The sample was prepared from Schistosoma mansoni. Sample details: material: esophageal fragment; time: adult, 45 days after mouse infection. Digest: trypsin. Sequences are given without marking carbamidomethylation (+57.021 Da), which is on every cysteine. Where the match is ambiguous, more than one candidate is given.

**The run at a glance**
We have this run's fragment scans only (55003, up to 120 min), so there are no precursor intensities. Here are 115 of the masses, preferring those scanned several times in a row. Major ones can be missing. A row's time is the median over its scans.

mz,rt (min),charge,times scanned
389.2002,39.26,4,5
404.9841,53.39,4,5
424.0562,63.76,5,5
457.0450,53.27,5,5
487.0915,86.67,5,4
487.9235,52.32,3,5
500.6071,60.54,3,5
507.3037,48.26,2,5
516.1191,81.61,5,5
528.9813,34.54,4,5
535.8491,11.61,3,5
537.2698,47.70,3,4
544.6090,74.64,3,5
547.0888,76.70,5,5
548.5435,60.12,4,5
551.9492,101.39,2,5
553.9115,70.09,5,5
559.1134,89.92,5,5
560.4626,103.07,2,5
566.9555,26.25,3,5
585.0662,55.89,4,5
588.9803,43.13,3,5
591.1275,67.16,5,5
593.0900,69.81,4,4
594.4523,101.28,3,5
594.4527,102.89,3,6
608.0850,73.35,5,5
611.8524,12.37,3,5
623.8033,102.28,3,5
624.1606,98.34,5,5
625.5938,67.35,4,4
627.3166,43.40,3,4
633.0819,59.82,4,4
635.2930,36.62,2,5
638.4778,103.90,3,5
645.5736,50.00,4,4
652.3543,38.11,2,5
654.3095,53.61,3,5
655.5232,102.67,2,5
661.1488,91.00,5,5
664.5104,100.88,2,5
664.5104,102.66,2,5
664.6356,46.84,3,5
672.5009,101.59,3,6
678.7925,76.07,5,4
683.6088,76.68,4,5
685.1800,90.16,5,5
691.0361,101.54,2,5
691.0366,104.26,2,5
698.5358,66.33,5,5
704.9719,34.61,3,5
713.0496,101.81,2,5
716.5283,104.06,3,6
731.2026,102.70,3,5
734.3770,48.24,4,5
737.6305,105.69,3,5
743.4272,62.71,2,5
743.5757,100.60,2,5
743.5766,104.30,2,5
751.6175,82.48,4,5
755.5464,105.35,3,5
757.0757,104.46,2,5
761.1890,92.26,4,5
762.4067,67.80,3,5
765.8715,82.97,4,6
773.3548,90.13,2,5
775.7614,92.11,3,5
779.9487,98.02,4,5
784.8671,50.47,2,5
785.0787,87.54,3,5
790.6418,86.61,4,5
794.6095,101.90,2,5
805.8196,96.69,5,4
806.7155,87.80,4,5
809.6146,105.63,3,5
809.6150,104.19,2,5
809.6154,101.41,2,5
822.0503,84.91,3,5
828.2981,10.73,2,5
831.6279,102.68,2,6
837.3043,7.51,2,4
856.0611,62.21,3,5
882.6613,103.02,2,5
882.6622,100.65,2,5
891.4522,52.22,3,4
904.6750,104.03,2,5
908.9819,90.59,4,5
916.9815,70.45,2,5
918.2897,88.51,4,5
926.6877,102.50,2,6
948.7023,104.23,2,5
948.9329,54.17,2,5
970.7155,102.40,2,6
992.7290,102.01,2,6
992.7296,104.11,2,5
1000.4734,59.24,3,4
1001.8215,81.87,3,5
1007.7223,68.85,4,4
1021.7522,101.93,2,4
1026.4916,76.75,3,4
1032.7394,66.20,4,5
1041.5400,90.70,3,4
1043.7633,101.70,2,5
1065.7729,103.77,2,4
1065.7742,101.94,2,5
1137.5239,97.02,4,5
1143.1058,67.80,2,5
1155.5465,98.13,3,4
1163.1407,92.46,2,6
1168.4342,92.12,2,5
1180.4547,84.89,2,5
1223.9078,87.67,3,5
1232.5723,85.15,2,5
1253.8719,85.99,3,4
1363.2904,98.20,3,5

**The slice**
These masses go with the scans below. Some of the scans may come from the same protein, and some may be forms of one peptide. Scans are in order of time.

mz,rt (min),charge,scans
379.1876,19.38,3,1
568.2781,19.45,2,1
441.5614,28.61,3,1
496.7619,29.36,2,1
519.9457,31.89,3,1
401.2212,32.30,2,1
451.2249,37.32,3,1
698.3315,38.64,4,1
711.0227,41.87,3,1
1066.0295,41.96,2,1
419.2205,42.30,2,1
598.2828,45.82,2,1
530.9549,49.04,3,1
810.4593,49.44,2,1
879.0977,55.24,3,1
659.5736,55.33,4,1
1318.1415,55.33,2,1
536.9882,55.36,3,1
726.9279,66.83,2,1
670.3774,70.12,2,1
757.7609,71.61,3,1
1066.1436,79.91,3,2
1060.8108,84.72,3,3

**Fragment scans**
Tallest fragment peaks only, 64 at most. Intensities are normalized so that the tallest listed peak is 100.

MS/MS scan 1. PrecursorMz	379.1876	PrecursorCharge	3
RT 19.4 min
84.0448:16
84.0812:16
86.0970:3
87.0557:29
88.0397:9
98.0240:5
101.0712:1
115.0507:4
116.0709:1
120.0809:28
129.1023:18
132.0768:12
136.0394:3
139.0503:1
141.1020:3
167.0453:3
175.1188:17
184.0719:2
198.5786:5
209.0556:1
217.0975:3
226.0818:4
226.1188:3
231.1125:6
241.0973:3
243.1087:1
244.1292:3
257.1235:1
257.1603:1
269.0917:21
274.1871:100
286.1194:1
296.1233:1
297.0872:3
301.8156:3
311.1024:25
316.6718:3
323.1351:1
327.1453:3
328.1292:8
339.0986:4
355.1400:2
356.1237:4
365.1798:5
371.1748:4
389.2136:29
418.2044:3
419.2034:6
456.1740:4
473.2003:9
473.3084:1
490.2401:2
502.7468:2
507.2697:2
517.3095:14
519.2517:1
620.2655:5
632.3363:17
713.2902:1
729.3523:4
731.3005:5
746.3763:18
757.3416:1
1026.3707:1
Ions assigned: 175.1188 [y1] | 274.1871 [y2] | 389.2136 [y3] | 517.3095 [y4] | 632.3363 [y5] | 316.6718 [y5 2+] | 746.3763 [y6] | 243.1087 [b2] | 257.1603 [y2-NH3] | 729.3523 [y6-NH3] | 365.1798 [y6-NH3 2+] | 502.7468 [y8-NH3 2+] | 226.0818 [b2-NH3] | 87.0557 [a1] | 244.1292 [DK internal] | 473.2003 [NDKD internal] | 84.0448 [Q-NH3 immonium] | 84.0812 [K-NH3 immonium] | 88.0397 [D immonium] | 101.0712 [Q immonium] | 120.0809 [F immonium]
Proposed peptides:
* NQFNDKDVR - secure, 99%
From: Basement membrane-specific heparan sulfate proteoglycan core protein (A0A5K4F322)

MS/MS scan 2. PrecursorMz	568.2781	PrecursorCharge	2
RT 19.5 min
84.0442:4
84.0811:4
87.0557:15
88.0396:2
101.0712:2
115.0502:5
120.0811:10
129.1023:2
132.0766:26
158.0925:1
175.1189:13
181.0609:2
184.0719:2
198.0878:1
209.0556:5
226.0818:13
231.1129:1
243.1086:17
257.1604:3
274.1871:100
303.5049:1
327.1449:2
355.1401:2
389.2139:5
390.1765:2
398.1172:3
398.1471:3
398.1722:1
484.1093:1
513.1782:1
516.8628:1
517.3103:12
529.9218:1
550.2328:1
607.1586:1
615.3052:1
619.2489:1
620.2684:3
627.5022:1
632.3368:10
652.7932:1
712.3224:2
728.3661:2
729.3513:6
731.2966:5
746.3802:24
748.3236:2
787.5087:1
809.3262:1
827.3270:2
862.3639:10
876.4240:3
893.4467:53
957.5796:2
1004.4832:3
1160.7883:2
Same neutral mass as scan 1, in a different charge state and at about the same time. Recurring here: scan 1's b2, y1, y2, y3, y4, y5 and y6.
Ions assigned: 175.1189 [y1] | 274.1871 [y2] | 389.2139 [y3] | 517.3103 [y4] | 632.3368 [y5] | 746.3802 [y6] | 893.4467 [y7] | 243.1086 [b2] | 390.1765 [b3] | 619.2489 [b5] | 862.3639 [b7] | 158.0925 [y1-NH3] | 257.1604 [y2-NH3] | 615.3052 [y5-NH3] | 728.3661 [y6-H2O] | 729.3513 [y6-NH3] | 876.4240 [y7-NH3] | 1004.4832 [y8-NH3] | 226.0818 [b2-NH3] | 87.0557 [a1] | 84.0442 [Q-NH3 immonium] | 84.0811 [K-NH3 immonium] | 88.0396 [D immonium] | 101.0712 [Q immonium] | 120.0811 [F immonium]
Proposed peptides:
* NQFNDKDVR - secure, 99%
From: Basement membrane-specific heparan sulfate proteoglycan core protein (A0A5K4F322)

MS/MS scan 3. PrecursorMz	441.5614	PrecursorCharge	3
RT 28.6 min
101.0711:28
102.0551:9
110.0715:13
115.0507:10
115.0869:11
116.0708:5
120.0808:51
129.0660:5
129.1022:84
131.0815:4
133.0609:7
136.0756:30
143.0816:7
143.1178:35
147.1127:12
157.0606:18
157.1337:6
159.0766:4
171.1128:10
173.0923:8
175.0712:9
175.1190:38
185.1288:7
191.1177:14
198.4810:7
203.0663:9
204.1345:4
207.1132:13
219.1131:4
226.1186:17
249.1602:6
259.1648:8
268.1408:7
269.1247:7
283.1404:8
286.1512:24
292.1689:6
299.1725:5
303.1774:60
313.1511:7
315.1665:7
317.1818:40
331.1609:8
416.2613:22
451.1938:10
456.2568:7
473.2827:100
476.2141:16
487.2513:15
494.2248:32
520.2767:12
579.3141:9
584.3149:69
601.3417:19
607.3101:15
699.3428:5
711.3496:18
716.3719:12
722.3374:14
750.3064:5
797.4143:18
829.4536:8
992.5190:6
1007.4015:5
Ions assigned: 175.1190 [y1] | 303.1774 [y2] | 416.2613 [y3] | 473.2827 [y4] | 601.3417 [y5] | 716.3719 [y6] | 829.4536 [y7] | 992.5190 [y8] | 203.0663 [b2] | 331.1609 [b3] | 494.2248 [b4] | 607.3101 [b5] | 722.3374 [b6] | 286.1512 [y2-NH3] | 456.2568 [y4-NH3] | 584.3149 [y5-NH3] | 699.3428 [y6-NH3] | 313.1511 [b3-H2O] | 476.2141 [b4-H2O] | 175.0712 [a2] | 579.3141 [a5] | 143.1178 [GI-CO internal] | 171.1128 [GI internal] | 299.1725 [QGI internal] | 520.2767 [DKYL internal] | 101.0711 [Q immonium] | 136.0756 [Y immonium]
Proposed peptides:
* SDKYLDQGIQR - secure, 99%
From: Basement membrane-specific heparan sulfate proteoglycan core protein (A0A5K4F322)

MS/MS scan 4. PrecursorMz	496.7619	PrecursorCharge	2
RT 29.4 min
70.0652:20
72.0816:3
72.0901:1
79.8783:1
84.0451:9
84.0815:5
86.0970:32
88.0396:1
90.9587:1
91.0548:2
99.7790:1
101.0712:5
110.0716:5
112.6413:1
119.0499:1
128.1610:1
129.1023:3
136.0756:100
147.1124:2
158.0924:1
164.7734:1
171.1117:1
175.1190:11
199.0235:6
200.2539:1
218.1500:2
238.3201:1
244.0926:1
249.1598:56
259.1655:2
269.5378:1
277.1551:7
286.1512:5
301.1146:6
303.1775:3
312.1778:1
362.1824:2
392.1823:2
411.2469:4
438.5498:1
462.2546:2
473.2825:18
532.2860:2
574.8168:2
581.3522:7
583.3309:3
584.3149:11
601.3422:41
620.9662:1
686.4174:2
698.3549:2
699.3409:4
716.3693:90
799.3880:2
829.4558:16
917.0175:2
Relative to scan 3, this peptide measures about 330.15 Da lighter. The peaks in common include scan 3's y1, y2, y4, y5, y6 and y7. Shifted by that mass: scan 3's b5 to 277.1551 (b2 here), b6 to 392.1823 (b3 here).
Ions assigned: 175.1190 [y1] | 303.1775 [y2] | 473.2825 [y4] | 601.3422 [y5] | 716.3693 [y6] | 829.4558 [y7] | 277.1551 [b2] | 392.1823 [b3] | 158.0924 [y1-NH3] | 286.1512 [y2-NH3] | 584.3149 [y5-NH3] | 698.3549 [y6-H2O] | 699.3409 [y6-NH3] | 249.1598 [a2] | 171.1117 [GI internal] | 244.0926 [DQ internal] | 301.1146 [DQG internal] | 84.0451 [Q-NH3 immonium] | 86.0970 [L/I immonium] | 88.0396 [D immonium] | 101.0712 [Q immonium] | 136.0756 [Y immonium]
Proposed peptides:
* YLDQGIQR - secure, 99%
From: Basement membrane-specific heparan sulfate proteoglycan core protein (A0A5K4F322)

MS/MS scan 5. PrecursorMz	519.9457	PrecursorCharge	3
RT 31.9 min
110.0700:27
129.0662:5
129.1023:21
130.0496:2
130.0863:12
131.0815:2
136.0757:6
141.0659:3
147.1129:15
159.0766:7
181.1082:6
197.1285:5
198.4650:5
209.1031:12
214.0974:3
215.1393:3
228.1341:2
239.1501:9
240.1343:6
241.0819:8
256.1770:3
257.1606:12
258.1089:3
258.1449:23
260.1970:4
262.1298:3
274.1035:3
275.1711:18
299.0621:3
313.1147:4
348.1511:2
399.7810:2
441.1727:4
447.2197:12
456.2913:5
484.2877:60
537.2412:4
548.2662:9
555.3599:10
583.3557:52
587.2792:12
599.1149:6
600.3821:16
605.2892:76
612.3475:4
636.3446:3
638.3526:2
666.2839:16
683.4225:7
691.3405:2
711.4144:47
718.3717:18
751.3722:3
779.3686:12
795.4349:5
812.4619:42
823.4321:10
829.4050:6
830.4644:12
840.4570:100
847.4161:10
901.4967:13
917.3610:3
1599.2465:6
Ions assigned: 147.1129 [y1] | 275.1711 [y2] | 447.2197 [y4] | 548.2662 [y5] | 605.2892 [y6] | 718.3717 [y7] | 847.4161 [y8] | 256.1770 [b2] | 484.2877 [b4] | 583.3557 [b5] | 711.4144 [b6] | 840.4570 [b7] | 129.1023 [y1-H2O] | 130.0863 [y1-NH3] | 257.1606 [y2-H2O] | 258.1449 [y2-NH3] | 587.2792 [y6-H2O] | 829.4050 [y8-H2O] | 239.1501 [b2-NH3] | 823.4321 [b7-NH3] | 456.2913 [a4] | 555.3599 [a5] | 683.4225 [a6] | 812.4619 [a7] | 131.0815 [GT-CO internal] | 141.0659 [GT-H2O internal] | 159.0766 [GT internal] | 228.1341 [VQ internal] | 258.1089 [QE internal] | 274.1035 [TGD internal]
Proposed peptides:
* VRVEVQEIGTGDQK - secure, 99%
From: Basement membrane-specific heparan sulfate proteoglycan core protein (A0A5K4F322)

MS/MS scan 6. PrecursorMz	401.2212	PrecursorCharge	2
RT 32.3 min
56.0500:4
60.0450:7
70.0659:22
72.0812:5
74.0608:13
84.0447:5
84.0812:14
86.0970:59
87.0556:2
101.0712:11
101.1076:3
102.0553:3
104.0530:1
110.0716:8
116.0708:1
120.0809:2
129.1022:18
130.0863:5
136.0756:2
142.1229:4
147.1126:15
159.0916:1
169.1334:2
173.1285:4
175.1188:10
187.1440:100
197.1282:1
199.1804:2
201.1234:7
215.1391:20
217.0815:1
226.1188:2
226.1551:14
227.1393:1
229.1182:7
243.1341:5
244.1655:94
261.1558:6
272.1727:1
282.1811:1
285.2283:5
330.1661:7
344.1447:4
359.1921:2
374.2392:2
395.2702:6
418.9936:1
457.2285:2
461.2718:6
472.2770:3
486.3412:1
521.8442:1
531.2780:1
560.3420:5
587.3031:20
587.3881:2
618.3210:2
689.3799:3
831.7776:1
Ions assigned: 147.1126 [y1] | 244.1655 [y2] | 359.1921 [y3] | 472.2770 [y4] | 587.3031 [y5] | 215.1391 [b2] | 330.1661 [b3] | 129.1022 [y1-H2O] | 130.0863 [y1-NH3] | 226.1551 [y2-H2O] | 227.1393 [y2-NH3] | 197.1282 [b2-H2O] | 74.0608 [a1] | 187.1440 [a2] | 201.1234 [ID-CO internal] | 229.1182 [ID internal] | 344.1447 [DLD internal] | 457.2285 [IDLD internal] | 70.0659 [P immonium] | 84.0812 [K-NH3 immonium] | 86.0970 [L/I immonium] | 101.1076 [K immonium]
Proposed peptides:
* TIDLDPK - secure, 99%
From: Basement membrane-specific heparan sulfate proteoglycan core protein (A0A5K4F322)

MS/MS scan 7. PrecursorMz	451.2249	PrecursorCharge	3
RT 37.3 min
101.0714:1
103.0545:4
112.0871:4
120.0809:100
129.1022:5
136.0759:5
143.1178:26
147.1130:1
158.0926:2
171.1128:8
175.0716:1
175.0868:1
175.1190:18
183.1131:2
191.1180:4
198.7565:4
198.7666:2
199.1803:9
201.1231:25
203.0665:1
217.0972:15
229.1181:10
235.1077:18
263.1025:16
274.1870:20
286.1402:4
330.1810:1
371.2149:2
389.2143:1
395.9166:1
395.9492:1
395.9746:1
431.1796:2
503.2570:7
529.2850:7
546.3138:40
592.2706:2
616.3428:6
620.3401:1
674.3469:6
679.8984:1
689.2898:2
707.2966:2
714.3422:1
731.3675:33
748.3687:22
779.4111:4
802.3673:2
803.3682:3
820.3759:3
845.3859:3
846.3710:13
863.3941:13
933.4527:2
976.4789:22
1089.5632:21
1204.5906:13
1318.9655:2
Ions assigned: 175.1190 [y1] | 546.3138 [y5] | 748.3687 [y7] | 976.4789 [y9] | 1089.5632 [y10] | 1204.5906 [y11] | 263.1025 [b2] | 158.0926 [y1-NH3] | 371.2149 [y3-NH3] | 529.2850 [y5-NH3] | 845.3859 [y8-H2O] | 846.3710 [y8-NH3] | 235.1077 [a2] | 175.0716 [DS-CO internal] | 201.1231 [DI-CO internal] | 203.0665 [DS internal] | 229.1181 [DI internal] | 431.1796 [IDSD internal] | 112.0871 [R-NH3 immonium] | 120.0809 [F immonium]
Proposed peptides:
* FDIIDSDGTGRR - secure, 99%
From: Basement membrane-specific heparan sulfate proteoglycan core protein (A0A5K4F322)

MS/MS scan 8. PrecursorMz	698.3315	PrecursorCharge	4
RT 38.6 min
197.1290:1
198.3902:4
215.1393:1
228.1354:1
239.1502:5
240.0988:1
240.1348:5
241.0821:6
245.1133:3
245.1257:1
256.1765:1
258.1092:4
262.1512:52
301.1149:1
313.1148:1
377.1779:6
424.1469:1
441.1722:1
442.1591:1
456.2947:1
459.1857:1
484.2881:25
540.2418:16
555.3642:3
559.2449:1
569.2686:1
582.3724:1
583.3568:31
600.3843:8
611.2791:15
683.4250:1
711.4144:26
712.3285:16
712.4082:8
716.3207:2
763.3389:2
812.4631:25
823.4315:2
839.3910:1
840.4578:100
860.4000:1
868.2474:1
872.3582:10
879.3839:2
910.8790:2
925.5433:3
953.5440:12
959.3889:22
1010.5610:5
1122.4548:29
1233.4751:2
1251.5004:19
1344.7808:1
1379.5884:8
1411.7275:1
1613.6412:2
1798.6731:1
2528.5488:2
Against scan 5, the neutral mass is about 1232.48 Da heavier. Recurring here: that scan's b2, b4, b5, b6 and b7. Moved by the same mass: that scan's y1 to 1379.5884 (y11 here).
Ions assigned: 262.1512 [y2] | 377.1779 [y3] | 540.2418 [y4] | 611.2791 [y5] | 712.3285 [y6] | 872.3582 [y7] | 959.3889 [y8] | 1122.4548 [y9] | 1251.5004 [y10] | 1379.5884 [y11] | 256.1765 [b2] | 484.2881 [b4] | 583.3568 [b5] | 711.4144 [b6] | 840.4578 [b7] | 953.5440 [b8] | 1010.5610 [b9] | 1411.7275 [b13] | 245.1257 [y2-NH3] | 1233.4751 [y10-H2O] | 910.8790 [y16-NH3 2+] | 239.1502 [b2-NH3] | 823.4315 [b7-NH3] | 456.2947 [a4] | 555.3642 [a5] | 683.4250 [a6] | 812.4631 [a7] | 925.5433 [a8] | 228.1354 [VQ internal] | 240.0988 [QE-H2O internal] | 258.1092 [QE internal] | 301.1149 [GDQ internal]
Proposed peptides:
* VRVEVQEIGTGDQKEYSCTAYDSR - secure, 99%
From: Basement membrane-specific heparan sulfate proteoglycan core protein (A0A5K4F322)

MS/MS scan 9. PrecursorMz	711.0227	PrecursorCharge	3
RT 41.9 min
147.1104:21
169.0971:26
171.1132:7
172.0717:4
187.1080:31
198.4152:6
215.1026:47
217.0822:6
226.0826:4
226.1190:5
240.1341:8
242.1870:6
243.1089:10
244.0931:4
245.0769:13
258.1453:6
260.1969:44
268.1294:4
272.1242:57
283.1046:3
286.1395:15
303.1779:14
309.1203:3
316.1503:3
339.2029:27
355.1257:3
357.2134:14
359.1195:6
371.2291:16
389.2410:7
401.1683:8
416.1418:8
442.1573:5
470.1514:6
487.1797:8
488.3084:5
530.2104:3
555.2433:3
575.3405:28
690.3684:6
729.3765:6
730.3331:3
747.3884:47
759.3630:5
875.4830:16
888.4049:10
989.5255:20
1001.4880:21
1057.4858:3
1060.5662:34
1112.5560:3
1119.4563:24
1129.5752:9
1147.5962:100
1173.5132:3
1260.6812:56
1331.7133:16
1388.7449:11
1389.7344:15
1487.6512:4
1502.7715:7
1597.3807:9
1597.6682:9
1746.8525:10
Ions assigned: 147.1104 [y1] | 260.1969 [y2] | 389.2410 [y3] | 488.3084 [y4] | 575.3405 [y5] | 690.3684 [y6] | 747.3884 [y7] | 875.4830 [y8] | 989.5255 [y9] | 1060.5662 [y10] | 1147.5962 [y11] | 1260.6812 [y12] | 1331.7133 [y13] | 1388.7449 [y14] | 1502.7715 [y15] | 1746.8525 [y17] | 215.1026 [b2] | 272.1242 [b3] | 242.1870 [y2-H2O] | 371.2291 [y3-H2O] | 729.3765 [y7-H2O] | 1129.5752 [y11-H2O] | 187.1080 [a2] | 171.1132 [GL internal] | 172.0717 [NG internal] | 217.0822 [DE-CO internal] | 226.0826 [EN-H2O internal] | 243.1089 [NGA internal] | 244.0931 [EN internal] | 245.0769 [DE internal] | 286.1395 [DGL internal] | 316.1503 [SVE internal] | 359.1195 [DEN internal] | 401.1683 [DGLD internal] | 416.1418 [DENG internal]
Proposed peptides:
* VDGLDENGALSANKGDSVELK - secure, 99%
From: Basement membrane-specific heparan sulfate proteoglycan core protein (A0A5K4F322)

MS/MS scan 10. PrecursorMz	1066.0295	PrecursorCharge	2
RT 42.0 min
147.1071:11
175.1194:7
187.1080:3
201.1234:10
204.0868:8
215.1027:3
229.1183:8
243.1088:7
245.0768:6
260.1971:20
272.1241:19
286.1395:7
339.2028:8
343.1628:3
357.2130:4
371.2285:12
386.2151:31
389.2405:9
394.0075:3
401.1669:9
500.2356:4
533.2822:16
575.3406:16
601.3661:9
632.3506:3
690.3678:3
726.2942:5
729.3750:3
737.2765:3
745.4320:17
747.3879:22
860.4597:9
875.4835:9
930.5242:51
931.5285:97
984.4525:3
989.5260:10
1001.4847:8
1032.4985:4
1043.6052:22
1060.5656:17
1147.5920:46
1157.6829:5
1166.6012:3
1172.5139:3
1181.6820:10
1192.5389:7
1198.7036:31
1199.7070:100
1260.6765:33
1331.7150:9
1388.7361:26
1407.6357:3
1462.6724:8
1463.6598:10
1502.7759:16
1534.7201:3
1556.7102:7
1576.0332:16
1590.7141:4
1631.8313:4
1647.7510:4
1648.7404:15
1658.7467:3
Same neutral mass as scan 9, in a different charge state and at about the same time. Shared peaks include that scan's y8, y9, y10, y11, y12, y13, y14 and y15.
Ions assigned: 260.1971 [y2] | 389.2405 [y3] | 575.3406 [y5] | 690.3678 [y6] | 747.3879 [y7] | 875.4835 [y8] | 989.5260 [y9] | 1060.5656 [y10] | 1147.5920 [y11] | 1260.6765 [y12] | 1331.7150 [y13] | 1388.7361 [y14] | 1502.7759 [y15] | 1631.8313 [y16] | 215.1027 [b2] | 272.1241 [b3] | 500.2356 [b5] | 1556.7102 [b16] | 371.2285 [y3-H2O] | 729.3750 [y7-H2O] | 726.2942 [b7-NH3] | 187.1080 [a2] | 243.1088 [NGA internal] | 286.1395 [DGL internal] | 401.1669 [DGLD internal]
Proposed peptides:
* VDGLDENGALSANKGDSVELK - secure, 99%
From: Basement membrane-specific heparan sulfate proteoglycan core protein (A0A5K4F322)

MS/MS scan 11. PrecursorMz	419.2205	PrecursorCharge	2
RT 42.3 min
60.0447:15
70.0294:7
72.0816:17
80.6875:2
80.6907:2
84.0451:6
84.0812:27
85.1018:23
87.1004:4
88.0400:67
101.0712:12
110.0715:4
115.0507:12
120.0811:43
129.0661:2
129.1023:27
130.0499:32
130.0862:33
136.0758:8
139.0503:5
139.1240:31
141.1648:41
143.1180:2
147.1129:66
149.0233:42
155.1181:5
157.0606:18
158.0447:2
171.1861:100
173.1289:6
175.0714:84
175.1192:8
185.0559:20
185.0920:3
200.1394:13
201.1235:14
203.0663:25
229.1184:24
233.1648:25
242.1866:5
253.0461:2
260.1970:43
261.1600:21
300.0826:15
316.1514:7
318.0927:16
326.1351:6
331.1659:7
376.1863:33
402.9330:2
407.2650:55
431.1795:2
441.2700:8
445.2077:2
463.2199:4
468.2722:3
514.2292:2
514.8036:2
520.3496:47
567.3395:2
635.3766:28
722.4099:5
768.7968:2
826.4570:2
Ions assigned: 147.1129 [y1] | 260.1970 [y2] | 407.2650 [y3] | 520.3496 [y4] | 635.3766 [y5] | 722.4099 [y6] | 203.0663 [b2] | 318.0927 [b3] | 431.1795 [b4] | 129.1023 [y1-H2O] | 130.0862 [y1-NH3] | 242.1866 [y2-H2O] | 185.0559 [b2-H2O] | 300.0826 [b3-H2O] | 88.0400 [a1] | 175.0714 [a2] | 201.1235 [DI-CO internal] | 229.1184 [DI internal] | 233.1648 [IF-CO internal] | 261.1600 [IF internal] | 316.1514 [SDI internal] | 376.1863 [DIF internal] | 463.2199 [SDIF internal] | 60.0447 [S immonium] | 84.0812 [K-NH3 immonium] | 120.0811 [F immonium]
Proposed peptides:
* DSDIFIK - secure, 99%
From: Basement membrane-specific heparan sulfate proteoglycan core protein (A0A5K4F322)

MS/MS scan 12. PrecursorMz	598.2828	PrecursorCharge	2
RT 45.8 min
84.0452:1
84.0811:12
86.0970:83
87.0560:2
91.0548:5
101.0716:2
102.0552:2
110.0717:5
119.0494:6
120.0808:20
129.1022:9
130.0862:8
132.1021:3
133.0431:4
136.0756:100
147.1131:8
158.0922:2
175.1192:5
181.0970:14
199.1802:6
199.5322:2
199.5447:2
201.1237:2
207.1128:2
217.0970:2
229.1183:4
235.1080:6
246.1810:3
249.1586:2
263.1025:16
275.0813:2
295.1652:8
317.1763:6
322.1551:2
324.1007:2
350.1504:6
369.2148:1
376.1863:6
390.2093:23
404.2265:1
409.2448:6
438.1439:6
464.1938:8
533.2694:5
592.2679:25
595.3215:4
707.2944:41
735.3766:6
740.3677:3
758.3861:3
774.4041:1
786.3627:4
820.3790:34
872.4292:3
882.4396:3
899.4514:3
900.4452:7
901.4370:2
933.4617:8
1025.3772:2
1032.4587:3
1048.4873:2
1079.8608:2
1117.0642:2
Relative to scan 7, the neutral mass is about 156.10 Da lighter. Recurring here: scan 7's b2 and y1. Shifted by that mass: that scan's y5 to 390.2093 (y4 here), y7 to 592.2679 (y6 here), y9 to 820.3790 (y8 here), y10 to 933.4617 (y9 here), y11 to 1048.4873 (y10 here).
Ions assigned: 175.1192 [y1] | 390.2093 [y4] | 592.2679 [y6] | 707.2944 [y7] | 820.3790 [y8] | 933.4617 [y9] | 1048.4873 [y10] | 263.1025 [b2] | 376.1863 [b3] | 158.0922 [y1-NH3] | 235.1080 [a2] | 201.1237 [DI-CO internal] | 229.1183 [DI internal] | 86.0970 [L/I immonium] | 120.0808 [F immonium]
Proposed peptides:
* FDIIDSDGTGR - secure, 99%
From: Basement membrane-specific heparan sulfate proteoglycan core protein (A0A5K4F322)

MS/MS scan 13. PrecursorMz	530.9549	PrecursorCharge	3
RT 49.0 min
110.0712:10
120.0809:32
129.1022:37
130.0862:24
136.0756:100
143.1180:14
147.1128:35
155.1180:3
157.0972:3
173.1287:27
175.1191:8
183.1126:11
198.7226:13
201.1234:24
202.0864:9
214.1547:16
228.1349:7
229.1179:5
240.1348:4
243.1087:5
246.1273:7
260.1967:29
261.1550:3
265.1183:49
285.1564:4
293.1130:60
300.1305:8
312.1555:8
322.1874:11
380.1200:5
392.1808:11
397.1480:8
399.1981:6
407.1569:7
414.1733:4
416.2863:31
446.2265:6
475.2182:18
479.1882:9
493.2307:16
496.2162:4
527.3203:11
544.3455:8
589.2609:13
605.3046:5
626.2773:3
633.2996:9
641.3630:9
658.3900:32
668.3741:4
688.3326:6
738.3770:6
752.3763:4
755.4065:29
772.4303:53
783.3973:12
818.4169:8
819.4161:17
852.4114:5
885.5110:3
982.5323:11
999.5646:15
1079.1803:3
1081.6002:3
Ions assigned: 147.1128 [y1] | 260.1967 [y2] | 416.2863 [y4] | 544.3455 [y5] | 658.3900 [y6] | 772.4303 [y7] | 885.5110 [y8] | 999.5646 [y10] | 293.1130 [b2] | 392.1808 [b3] | 493.2307 [b4] | 129.1022 [y1-H2O] | 130.0862 [y1-NH3] | 527.3203 [y5-NH3] | 641.3630 [y6-NH3] | 755.4065 [y7-NH3] | 982.5323 [y10-NH3] | 1081.6002 [y11-NH3] | 475.2182 [b4-H2O] | 688.3326 [b7-H2O] | 265.1183 [a2] | 157.0972 [VG internal] | 173.1287 [VT-CO internal] | 183.1126 [VT-H2O internal] | 201.1234 [VT internal] | 228.1349 [LN internal] | 229.1179 [EV internal] | 243.1087 [NQ internal] | 285.1564 [GLN internal] | 300.1305 [NQG internal] | 399.1981 [GLNN internal] | 414.1733 [NNQG internal] | 136.0756 [Y immonium]
Proposed peptides:
* YEVTVGGLNNQGVLK - secure, 99%
From: Basement membrane-specific heparan sulfate proteoglycan core protein (A0A5K4F322)

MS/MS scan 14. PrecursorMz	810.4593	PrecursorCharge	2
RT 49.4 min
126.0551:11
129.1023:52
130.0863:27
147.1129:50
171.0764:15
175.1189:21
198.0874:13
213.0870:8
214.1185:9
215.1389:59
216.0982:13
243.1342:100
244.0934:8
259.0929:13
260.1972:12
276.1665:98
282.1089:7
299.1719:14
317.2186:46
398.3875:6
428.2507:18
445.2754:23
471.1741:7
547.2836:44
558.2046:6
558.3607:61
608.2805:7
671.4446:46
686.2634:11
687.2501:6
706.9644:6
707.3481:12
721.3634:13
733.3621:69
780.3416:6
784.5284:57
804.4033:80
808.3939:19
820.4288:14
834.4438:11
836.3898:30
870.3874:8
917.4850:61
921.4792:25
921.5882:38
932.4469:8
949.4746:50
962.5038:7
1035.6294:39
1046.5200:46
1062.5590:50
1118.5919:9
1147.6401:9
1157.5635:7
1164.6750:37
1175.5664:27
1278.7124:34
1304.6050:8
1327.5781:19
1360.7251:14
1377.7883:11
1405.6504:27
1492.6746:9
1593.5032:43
Ions assigned: 147.1129 [y1] | 260.1972 [y2] | 317.2186 [y3] | 445.2754 [y4] | 558.3607 [y5] | 671.4446 [y6] | 784.5284 [y7] | 921.5882 [y8] | 1035.6294 [y9] | 1164.6750 [y10] | 1278.7124 [y11] | 1377.7883 [y12] | 243.1342 [b2] | 836.3898 [b7] | 949.4746 [b8] | 1062.5590 [b9] | 1360.7251 [b12] | 129.1023 [y1-H2O] | 130.0863 [y1-NH3] | 428.2507 [y4-NH3] | 1147.6401 [y10-NH3] | 932.4469 [b8-NH3] | 215.1389 [a2] | 808.3939 [a7] | 921.4792 [a8] | 214.1185 [VN internal] | 216.0982 [NE-CO internal] | 244.0934 [NE internal] | 299.1719 [LQG internal]
Proposed peptides:
* LEVNENHLILQGLK - secure, 99%
From: Basement membrane-specific heparan sulfate proteoglycan core protein (A0A5K4F322)

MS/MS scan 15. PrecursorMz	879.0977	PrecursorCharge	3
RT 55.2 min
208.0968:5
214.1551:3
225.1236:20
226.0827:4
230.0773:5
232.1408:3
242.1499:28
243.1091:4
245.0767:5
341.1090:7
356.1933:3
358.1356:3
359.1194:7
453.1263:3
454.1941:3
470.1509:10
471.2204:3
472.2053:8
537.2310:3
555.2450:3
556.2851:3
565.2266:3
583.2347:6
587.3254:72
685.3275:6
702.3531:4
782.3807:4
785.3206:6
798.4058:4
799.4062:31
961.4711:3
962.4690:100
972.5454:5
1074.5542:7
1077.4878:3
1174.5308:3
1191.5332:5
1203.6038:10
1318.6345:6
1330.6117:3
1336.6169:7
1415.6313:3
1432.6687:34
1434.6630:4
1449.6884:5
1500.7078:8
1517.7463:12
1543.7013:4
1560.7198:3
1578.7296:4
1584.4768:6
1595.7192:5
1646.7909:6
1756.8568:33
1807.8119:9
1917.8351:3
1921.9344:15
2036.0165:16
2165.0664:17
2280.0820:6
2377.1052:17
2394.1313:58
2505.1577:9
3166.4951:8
Ions assigned: 232.1408 [y2] | 587.3254 [y5] | 702.3531 [y6] | 799.4062 [y7] | 962.4690 [y8] | 1077.4878 [y9] | 1191.5332 [y10] | 1517.7463 [y13] | 1646.7909 [y14] | 2036.0165 [y17] | 2165.0664 [y18] | 2280.0820 [y19] | 2394.1313 [y20] | 242.1499 [b2] | 356.1933 [b3] | 471.2204 [b4] | 685.3275 [y6-NH3] | 782.3807 [y7-NH3] | 1330.6117 [y11-NH3] | 1500.7078 [y13-NH3] | 2377.1052 [y20-NH3] | 2505.1577 [y21-NH3] | 225.1236 [b2-NH3] | 454.1941 [b4-NH3] | 583.2347 [b5-NH3] | 214.1551 [a2] | 230.0773 [ND internal] | 243.1091 [QN internal] | 245.0767 [DE internal] | 341.1090 [NDE-H2O internal] | 358.1356 [QND internal] | 359.1194 [NDE internal] | 472.2053 [NDEL internal]
Proposed peptides:
* IQNDELYLEGIRNDYPDNLQGR - secure, 99%
From: Basement membrane-specific heparan sulfate proteoglycan core protein (A0A5K4F322)

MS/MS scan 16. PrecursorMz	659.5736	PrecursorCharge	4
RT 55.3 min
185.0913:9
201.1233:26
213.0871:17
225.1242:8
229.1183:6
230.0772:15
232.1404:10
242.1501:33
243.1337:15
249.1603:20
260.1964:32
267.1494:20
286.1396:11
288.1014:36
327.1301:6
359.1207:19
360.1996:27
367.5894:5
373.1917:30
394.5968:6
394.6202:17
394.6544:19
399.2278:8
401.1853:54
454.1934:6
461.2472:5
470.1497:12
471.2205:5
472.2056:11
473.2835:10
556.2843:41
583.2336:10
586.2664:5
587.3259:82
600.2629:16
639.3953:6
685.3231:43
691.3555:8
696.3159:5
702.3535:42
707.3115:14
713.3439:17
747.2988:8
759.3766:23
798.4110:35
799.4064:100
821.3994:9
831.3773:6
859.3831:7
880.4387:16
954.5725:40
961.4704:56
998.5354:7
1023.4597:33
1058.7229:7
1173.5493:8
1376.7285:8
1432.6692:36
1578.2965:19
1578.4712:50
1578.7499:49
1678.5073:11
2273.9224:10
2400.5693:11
The same neutral mass as scan 15, at another charge and at about the same time. Recurring here: that scan's b2, b4, y2, y5, y6 and y7.
Ions assigned: 232.1404 [y2] | 360.1996 [y3] | 473.2835 [y4] | 587.3259 [y5] | 702.3535 [y6] | 799.4064 [y7] | 759.3766 [y13 2+] | 880.4387 [y15 2+] | 242.1501 [b2] | 471.2205 [b4] | 600.2629 [b5] | 713.3439 [b6] | 685.3231 [y6-NH3] | 225.1242 [b2-NH3] | 454.1934 [b4-NH3] | 583.2336 [b5-NH3] | 696.3159 [b6-NH3] | 859.3831 [b7-NH3] | 327.1301 [PDN internal] | 359.1207 [NDE internal] | 472.2056 [NDEL internal]
Proposed peptides:
* IQNDELYLEGIRNDYPDNLQGR - secure, 99%
From: Basement membrane-specific heparan sulfate proteoglycan core protein (A0A5K4F322)

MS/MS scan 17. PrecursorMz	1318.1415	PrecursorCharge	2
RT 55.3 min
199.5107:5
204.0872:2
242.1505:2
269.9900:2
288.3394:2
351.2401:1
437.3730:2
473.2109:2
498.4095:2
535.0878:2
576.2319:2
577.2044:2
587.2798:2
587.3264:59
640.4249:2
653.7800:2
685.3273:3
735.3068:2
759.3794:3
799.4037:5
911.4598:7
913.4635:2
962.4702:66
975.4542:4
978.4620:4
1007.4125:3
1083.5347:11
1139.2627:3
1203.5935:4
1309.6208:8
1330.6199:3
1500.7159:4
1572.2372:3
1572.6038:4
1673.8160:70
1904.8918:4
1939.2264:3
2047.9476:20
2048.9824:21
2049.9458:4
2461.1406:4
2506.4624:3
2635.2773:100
Same neutral mass as scan 15, in a different charge state and at about the same time. Shared peaks include that scan's b2, y5, y7 and y8.
Ions assigned: 587.3264 [y5] | 799.4037 [y7] | 962.4702 [y8] | 759.3794 [y13 2+] | 242.1505 [b2] | 1673.8160 [b14] | 2461.1406 [b21] | 685.3273 [y6-NH3] | 1330.6199 [y11-NH3] | 1500.7159 [y13-NH3] | 1309.6208 [precursor-NH3 2+] | 2635.2773 [precursor]
Proposed peptides:
* IQNDELYLEGIRNDYPDNLQGR - probable, 90%
From: Basement membrane-specific heparan sulfate proteoglycan core protein (A0A5K4F322)

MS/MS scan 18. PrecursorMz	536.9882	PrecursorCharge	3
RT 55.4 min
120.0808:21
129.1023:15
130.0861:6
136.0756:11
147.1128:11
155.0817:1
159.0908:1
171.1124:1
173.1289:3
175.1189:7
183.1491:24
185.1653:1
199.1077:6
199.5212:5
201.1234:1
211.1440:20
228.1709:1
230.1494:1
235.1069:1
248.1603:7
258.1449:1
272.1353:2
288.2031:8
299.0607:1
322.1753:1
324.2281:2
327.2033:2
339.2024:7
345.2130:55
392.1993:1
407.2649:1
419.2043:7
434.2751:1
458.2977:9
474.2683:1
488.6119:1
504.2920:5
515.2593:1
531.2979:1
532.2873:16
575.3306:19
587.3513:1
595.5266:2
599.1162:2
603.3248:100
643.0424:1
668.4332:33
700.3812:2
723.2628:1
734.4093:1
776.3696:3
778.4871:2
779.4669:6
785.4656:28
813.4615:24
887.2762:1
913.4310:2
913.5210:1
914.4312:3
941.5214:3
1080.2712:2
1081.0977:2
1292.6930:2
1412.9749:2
Ions assigned: 147.1128 [y1] | 248.1603 [y2] | 345.2130 [y3] | 458.2977 [y4] | 668.4332 [y6] | 272.1353 [b2] | 419.2043 [b3] | 532.2873 [b4] | 603.3248 [b5] | 700.3812 [b6] | 813.4615 [b7] | 941.5214 [b8] | 129.1023 [y1-H2O] | 130.0861 [y1-NH3] | 230.1494 [y2-H2O] | 327.2033 [y3-H2O] | 778.4871 [y7-H2O] | 779.4669 [y7-NH3] | 515.2593 [b4-NH3] | 504.2920 [a4] | 575.3306 [a5] | 785.4656 [a7] | 913.5210 [a8] | 171.1124 [PT-CO internal] | 183.1491 [PI-CO internal] | 199.1077 [PT internal] | 211.1440 [PI internal] | 324.2281 [PII internal] | 339.2024 [PIQ internal] | 120.0808 [F immonium]
Proposed peptides:
* RDFIAPIQPIIPTK - secure, 99%
From: Basement membrane-specific heparan sulfate proteoglycan core protein (A0A5K4F322)

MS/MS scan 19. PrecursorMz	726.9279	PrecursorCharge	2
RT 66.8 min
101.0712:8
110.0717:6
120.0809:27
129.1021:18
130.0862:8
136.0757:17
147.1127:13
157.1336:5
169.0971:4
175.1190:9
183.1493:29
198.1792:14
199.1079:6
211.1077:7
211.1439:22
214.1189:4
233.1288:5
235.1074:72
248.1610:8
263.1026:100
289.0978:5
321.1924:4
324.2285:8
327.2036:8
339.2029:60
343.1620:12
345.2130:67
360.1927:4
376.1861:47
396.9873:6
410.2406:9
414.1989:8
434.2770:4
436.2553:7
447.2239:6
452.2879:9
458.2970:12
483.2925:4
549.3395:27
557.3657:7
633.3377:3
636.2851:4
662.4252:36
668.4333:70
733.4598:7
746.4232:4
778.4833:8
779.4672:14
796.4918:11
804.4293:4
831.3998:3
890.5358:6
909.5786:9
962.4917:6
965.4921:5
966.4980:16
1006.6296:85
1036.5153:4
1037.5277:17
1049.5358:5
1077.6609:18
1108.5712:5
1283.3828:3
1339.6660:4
Relative to scan 18, the neutral mass is about 156.10 Da lighter. Shared peaks include that scan's y1, y2, y3, y4 and y6. Moved by the same mass: scan 18's b3 to 263.1026 (b2 here), b4 to 376.1861 (b3 here), b5 to 447.2239 (b4 here).
Ions assigned: 147.1127 [y1] | 248.1610 [y2] | 345.2130 [y3] | 458.2970 [y4] | 668.4333 [y6] | 796.4918 [y7] | 909.5786 [y8] | 1006.6296 [y9] | 1077.6609 [y10] | 263.1026 [b2] | 376.1861 [b3] | 447.2239 [b4] | 129.1021 [y1-H2O] | 130.0862 [y1-NH3] | 327.2036 [y3-H2O] | 778.4833 [y7-H2O] | 779.4672 [y7-NH3] | 235.1074 [a2] | 169.0971 [AP internal] | 183.1493 [PI-CO internal] | 199.1079 [PT internal] | 211.1439 [PI internal] | 324.2285 [PII internal] | 339.2029 [PIQ internal] | 410.2406 [APIQ internal] | 436.2553 [PIQP internal] | 452.2879 [IQPI internal] | 549.3395 [PIQPI internal] | 662.4252 [PIQPII internal] | 101.0712 [Q immonium] | 120.0809 [F immonium]
Proposed peptides:
* DFIAPIQPIIPTK - secure, 99%
From: Basement membrane-specific heparan sulfate proteoglycan core protein (A0A5K4F322)

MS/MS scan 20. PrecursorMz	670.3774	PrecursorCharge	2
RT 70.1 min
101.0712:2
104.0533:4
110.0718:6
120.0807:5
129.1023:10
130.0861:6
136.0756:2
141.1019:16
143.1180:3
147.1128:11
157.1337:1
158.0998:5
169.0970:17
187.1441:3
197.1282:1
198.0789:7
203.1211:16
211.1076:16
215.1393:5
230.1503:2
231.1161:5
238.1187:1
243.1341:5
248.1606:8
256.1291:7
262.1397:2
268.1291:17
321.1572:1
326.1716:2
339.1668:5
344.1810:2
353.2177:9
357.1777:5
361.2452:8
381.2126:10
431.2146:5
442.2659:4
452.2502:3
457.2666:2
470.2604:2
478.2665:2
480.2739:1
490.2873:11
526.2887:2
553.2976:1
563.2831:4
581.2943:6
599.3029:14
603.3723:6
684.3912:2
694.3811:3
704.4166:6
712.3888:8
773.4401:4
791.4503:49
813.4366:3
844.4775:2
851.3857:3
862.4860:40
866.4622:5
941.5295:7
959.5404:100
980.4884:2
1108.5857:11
Ions assigned: 147.1128 [y1] | 248.1606 [y2] | 361.2452 [y3] | 490.2873 [y4] | 603.3723 [y5] | 704.4166 [y6] | 791.4503 [y7] | 862.4860 [y8] | 959.5404 [y9] | 480.2739 [y9 2+] | 211.1076 [b2] | 268.1291 [b3] | 381.2126 [b4] | 478.2665 [b5] | 129.1023 [y1-H2O] | 130.0861 [y1-NH3] | 230.1503 [y2-H2O] | 773.4401 [y7-H2O] | 844.4775 [y8-H2O] | 941.5295 [y9-H2O] | 353.2177 [a4] | 141.1019 [PA-CO internal] | 169.0970 [PA internal] | 187.1441 [TL-CO internal] | 197.1282 [TL-H2O internal] | 215.1393 [TL internal] | 238.1187 [PAS-H2O internal] | 243.1341 [LE internal] | 256.1291 [PAS internal] | 326.1716 [TLE-H2O internal] | 344.1810 [TLE internal] | 357.1777 [PAST internal] | 431.2146 [STLE internal] | 457.2666 [TLEL internal] | 470.2604 [PASTL internal] | 599.3029 [PASTLE internal]
Proposed peptides:
* LN[-17.0265]GLPASTLELTK - favoured, 75%
* anything else - outside chance, 25%
From: Basement membrane-specific heparan sulfate proteoglycan core protein (A0A5K4F322), if the peptide is right

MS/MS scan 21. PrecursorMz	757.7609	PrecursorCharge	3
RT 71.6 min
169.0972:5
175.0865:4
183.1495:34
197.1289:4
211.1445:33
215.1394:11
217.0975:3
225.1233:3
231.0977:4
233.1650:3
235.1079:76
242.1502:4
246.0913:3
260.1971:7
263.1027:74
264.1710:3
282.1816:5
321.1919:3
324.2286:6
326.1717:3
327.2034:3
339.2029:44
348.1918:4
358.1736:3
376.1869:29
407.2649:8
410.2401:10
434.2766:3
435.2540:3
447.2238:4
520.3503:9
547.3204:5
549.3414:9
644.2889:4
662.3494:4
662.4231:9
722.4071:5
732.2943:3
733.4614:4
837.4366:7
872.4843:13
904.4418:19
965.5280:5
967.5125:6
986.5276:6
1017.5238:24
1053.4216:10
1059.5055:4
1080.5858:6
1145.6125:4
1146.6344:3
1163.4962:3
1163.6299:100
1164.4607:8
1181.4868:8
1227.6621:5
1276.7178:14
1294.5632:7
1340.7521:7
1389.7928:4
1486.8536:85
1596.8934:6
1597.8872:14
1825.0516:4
Against scan 19, this peptide measures about 818.42 Da heavier. Recurring here: that scan's b2, b3 and b4. Shifted by that mass: that scan's y1 to 965.5280 (y8 here), y3 to 1163.6299 (y10 here), y4 to 1276.7178 (y11 here), y6 to 1486.8536 (y13 here), y9 to 1825.0516 (y16 here).
Ions assigned: 260.1971 [y2] | 407.2649 [y3] | 520.3503 [y4] | 722.4071 [y6] | 837.4366 [y7] | 965.5280 [y8] | 1163.6299 [y10] | 1276.7178 [y11] | 1389.7928 [y12] | 1486.8536 [y13] | 1825.0516 [y16] | 263.1027 [b2] | 376.1869 [b3] | 447.2238 [b4] | 1145.6125 [y10-H2O] | 1596.8934 [y14-H2O] | 1597.8872 [y14-NH3] | 358.1736 [b3-H2O] | 235.1079 [a2] | 348.1918 [a3] | 169.0972 [AP internal] | 183.1495 [PI-CO internal] | 211.1445 [PI internal] | 242.1502 [IQ internal] | 282.1816 [IAP internal] | 324.2286 [PII internal] | 327.2034 [PTK internal] | 339.2029 [PIQ internal] | 410.2401 [APIQ internal] | 549.3414 [PIQPI internal] | 644.2889 [PTKDSD internal] | 662.4231 [PIQPII internal]
Proposed peptides:
* DFIAPIQPIIPTKDSDIFIK - secure, 99%
From: Basement membrane-specific heparan sulfate proteoglycan core protein (A0A5K4F322)
Looks chimeric with: MGDNFRPIQLLNPIDTLASR [z=3] - 547.3204 [y5] | 662.3494 [y6] | 872.4843 [y8] | 986.5276 [y9] | 1059.5055 [b9] | 1340.7521 [y12]

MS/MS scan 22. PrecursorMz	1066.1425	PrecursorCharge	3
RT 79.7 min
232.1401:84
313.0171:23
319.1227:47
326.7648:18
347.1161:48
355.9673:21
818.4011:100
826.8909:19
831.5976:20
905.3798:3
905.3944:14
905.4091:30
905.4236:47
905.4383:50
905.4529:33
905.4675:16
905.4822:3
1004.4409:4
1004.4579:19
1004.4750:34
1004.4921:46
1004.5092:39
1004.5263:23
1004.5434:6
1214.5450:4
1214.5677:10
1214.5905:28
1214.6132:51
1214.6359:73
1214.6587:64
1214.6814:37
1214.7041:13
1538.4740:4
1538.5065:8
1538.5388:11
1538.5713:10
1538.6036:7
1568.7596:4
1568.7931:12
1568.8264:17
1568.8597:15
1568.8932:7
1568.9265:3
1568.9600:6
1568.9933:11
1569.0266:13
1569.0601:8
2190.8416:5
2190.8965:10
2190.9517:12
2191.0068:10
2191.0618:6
Ions assigned: 232.1401 [y2] | 818.4011 [y8] | 905.4383 [y9] | 1004.5092 [y10] | 1214.6359 [y12] | 347.1161 [b2] | 1538.5388 [b11] | 319.1227 [a2]
Proposed peptides:
* CWFDDGFM[+15.9949]HYYSPIFPIVSPSSVTDGR - probable, 90%
From: Basement membrane-specific heparan sulfate proteoglycan core protein (A0A5K4F322)

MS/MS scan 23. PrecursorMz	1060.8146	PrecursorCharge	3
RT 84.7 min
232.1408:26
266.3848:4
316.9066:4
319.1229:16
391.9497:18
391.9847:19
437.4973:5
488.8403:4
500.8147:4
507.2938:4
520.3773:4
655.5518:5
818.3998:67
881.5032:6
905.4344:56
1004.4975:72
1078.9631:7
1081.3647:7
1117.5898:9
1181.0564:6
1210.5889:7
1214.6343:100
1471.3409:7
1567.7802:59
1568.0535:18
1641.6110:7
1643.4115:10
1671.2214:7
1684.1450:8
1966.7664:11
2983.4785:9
Against scan 22, the neutral mass is about 15.98 Da lighter. The peaks in common include that scan's y2, y8, y9, y10 and y12.
Ions assigned: 232.1408 [y2] | 818.3998 [y8] | 905.4344 [y9] | 1004.4975 [y10] | 1117.5898 [y11] | 1214.6343 [y12] | 1966.7664 [b15] | 319.1229 [a2]
Proposed peptides:
* CWFDDGFMHYYSPIFPIVSPSSVTDGR - uncertain, 60%
* anything else - uncertain, 40%
From: Basement membrane-specific heparan sulfate proteoglycan core protein (A0A5K4F322), if the peptide is right

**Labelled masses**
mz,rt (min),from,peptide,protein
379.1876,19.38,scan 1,NQFNDKDVR,Basement membrane-specific heparan sulfate proteoglycan core protein (A0A5K4F322)
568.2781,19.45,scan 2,NQFNDKDVR,Basement membrane-specific heparan sulfate proteoglycan core protein (A0A5K4F322)
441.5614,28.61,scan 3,SDKYLDQGIQR,Basement membrane-specific heparan sulfate proteoglycan core protein (A0A5K4F322)
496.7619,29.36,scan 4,YLDQGIQR,Basement membrane-specific heparan sulfate proteoglycan core protein (A0A5K4F322)
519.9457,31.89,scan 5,VRVEVQEIGTGDQK,Basement membrane-specific heparan sulfate proteoglycan core protein (A0A5K4F322)
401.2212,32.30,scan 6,TIDLDPK,Basement membrane-specific heparan sulfate proteoglycan core protein (A0A5K4F322)
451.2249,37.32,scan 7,FDIIDSDGTGRR,Basement membrane-specific heparan sulfate proteoglycan core protein (A0A5K4F322)
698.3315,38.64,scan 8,VRVEVQEIGTGDQKEYSCTAYDSR,Basement membrane-specific heparan sulfate proteoglycan core protein (A0A5K4F322)
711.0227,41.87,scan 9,VDGLDENGALSANKGDSVELK,Basement membrane-specific heparan sulfate proteoglycan core protein (A0A5K4F322)
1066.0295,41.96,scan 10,VDGLDENGALSANKGDSVELK,Basement membrane-specific heparan sulfate proteoglycan core protein (A0A5K4F322)
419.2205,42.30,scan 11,DSDIFIK,Basement membrane-specific heparan sulfate proteoglycan core protein (A0A5K4F322)
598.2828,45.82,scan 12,FDIIDSDGTGR,Basement membrane-specific heparan sulfate proteoglycan core protein (A0A5K4F322)
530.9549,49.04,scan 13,YEVTVGGLNNQGVLK,Basement membrane-specific heparan sulfate proteoglycan core protein (A0A5K4F322)
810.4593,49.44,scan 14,LEVNENHLILQGLK,Basement membrane-specific heparan sulfate proteoglycan core protein (A0A5K4F322)
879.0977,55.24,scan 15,IQNDELYLEGIRNDYPDNLQGR,Basement membrane-specific heparan sulfate proteoglycan core protein (A0A5K4F322)
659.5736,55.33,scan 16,IQNDELYLEGIRNDYPDNLQGR,Basement membrane-specific heparan sulfate proteoglycan core protein (A0A5K4F322)
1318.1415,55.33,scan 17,IQNDELYLEGIRNDYPDNLQGR,Basement membrane-specific heparan sulfate proteoglycan core protein (A0A5K4F322)
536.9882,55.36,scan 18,RDFIAPIQPIIPTK,Basement membrane-specific heparan sulfate proteoglycan core protein (A0A5K4F322)
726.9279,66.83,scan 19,DFIAPIQPIIPTK,Basement membrane-specific heparan sulfate proteoglycan core protein (A0A5K4F322)
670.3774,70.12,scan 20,LN[-17.0265]GLPASTLELTK (uncertain),"Basement membrane-specific heparan sulfate proteoglycan core protein (A0A5K4F322), if the peptide is right"
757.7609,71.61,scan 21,DFIAPIQPIIPTKDSDIFIK,Basement membrane-specific heparan sulfate proteoglycan core protein (A0A5K4F322)
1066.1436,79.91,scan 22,CWFDDGFM[+15.9949]HYYSPIFPIVSPSSVTDGR,Basement membrane-specific heparan sulfate proteoglycan core protein (A0A5K4F322)
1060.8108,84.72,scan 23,CWFDDGFMHYYSPIFPIVSPSSVTDGR (uncertain),"Basement membrane-specific heparan sulfate proteoglycan core protein (A0A5K4F322), if the peptide is right"

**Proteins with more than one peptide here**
- Scans 1, 2, 3, 4, 5, 6, 7, 8, 9, 10, 11, 12, 13, 14, 15, 16, 17, 18, 19, 21 and 22: 17 peptides of Basement membrane-specific heparan sulfate proteoglycan core protein (A0A5K4F322). These scans cover residues 3150-3163, 3202-3254, 3298-3304, 3315-3323, 3338-3348, 3376-3390 and 3441-3513 of its 6807 residues. Scans 20 and 23 may belong here too.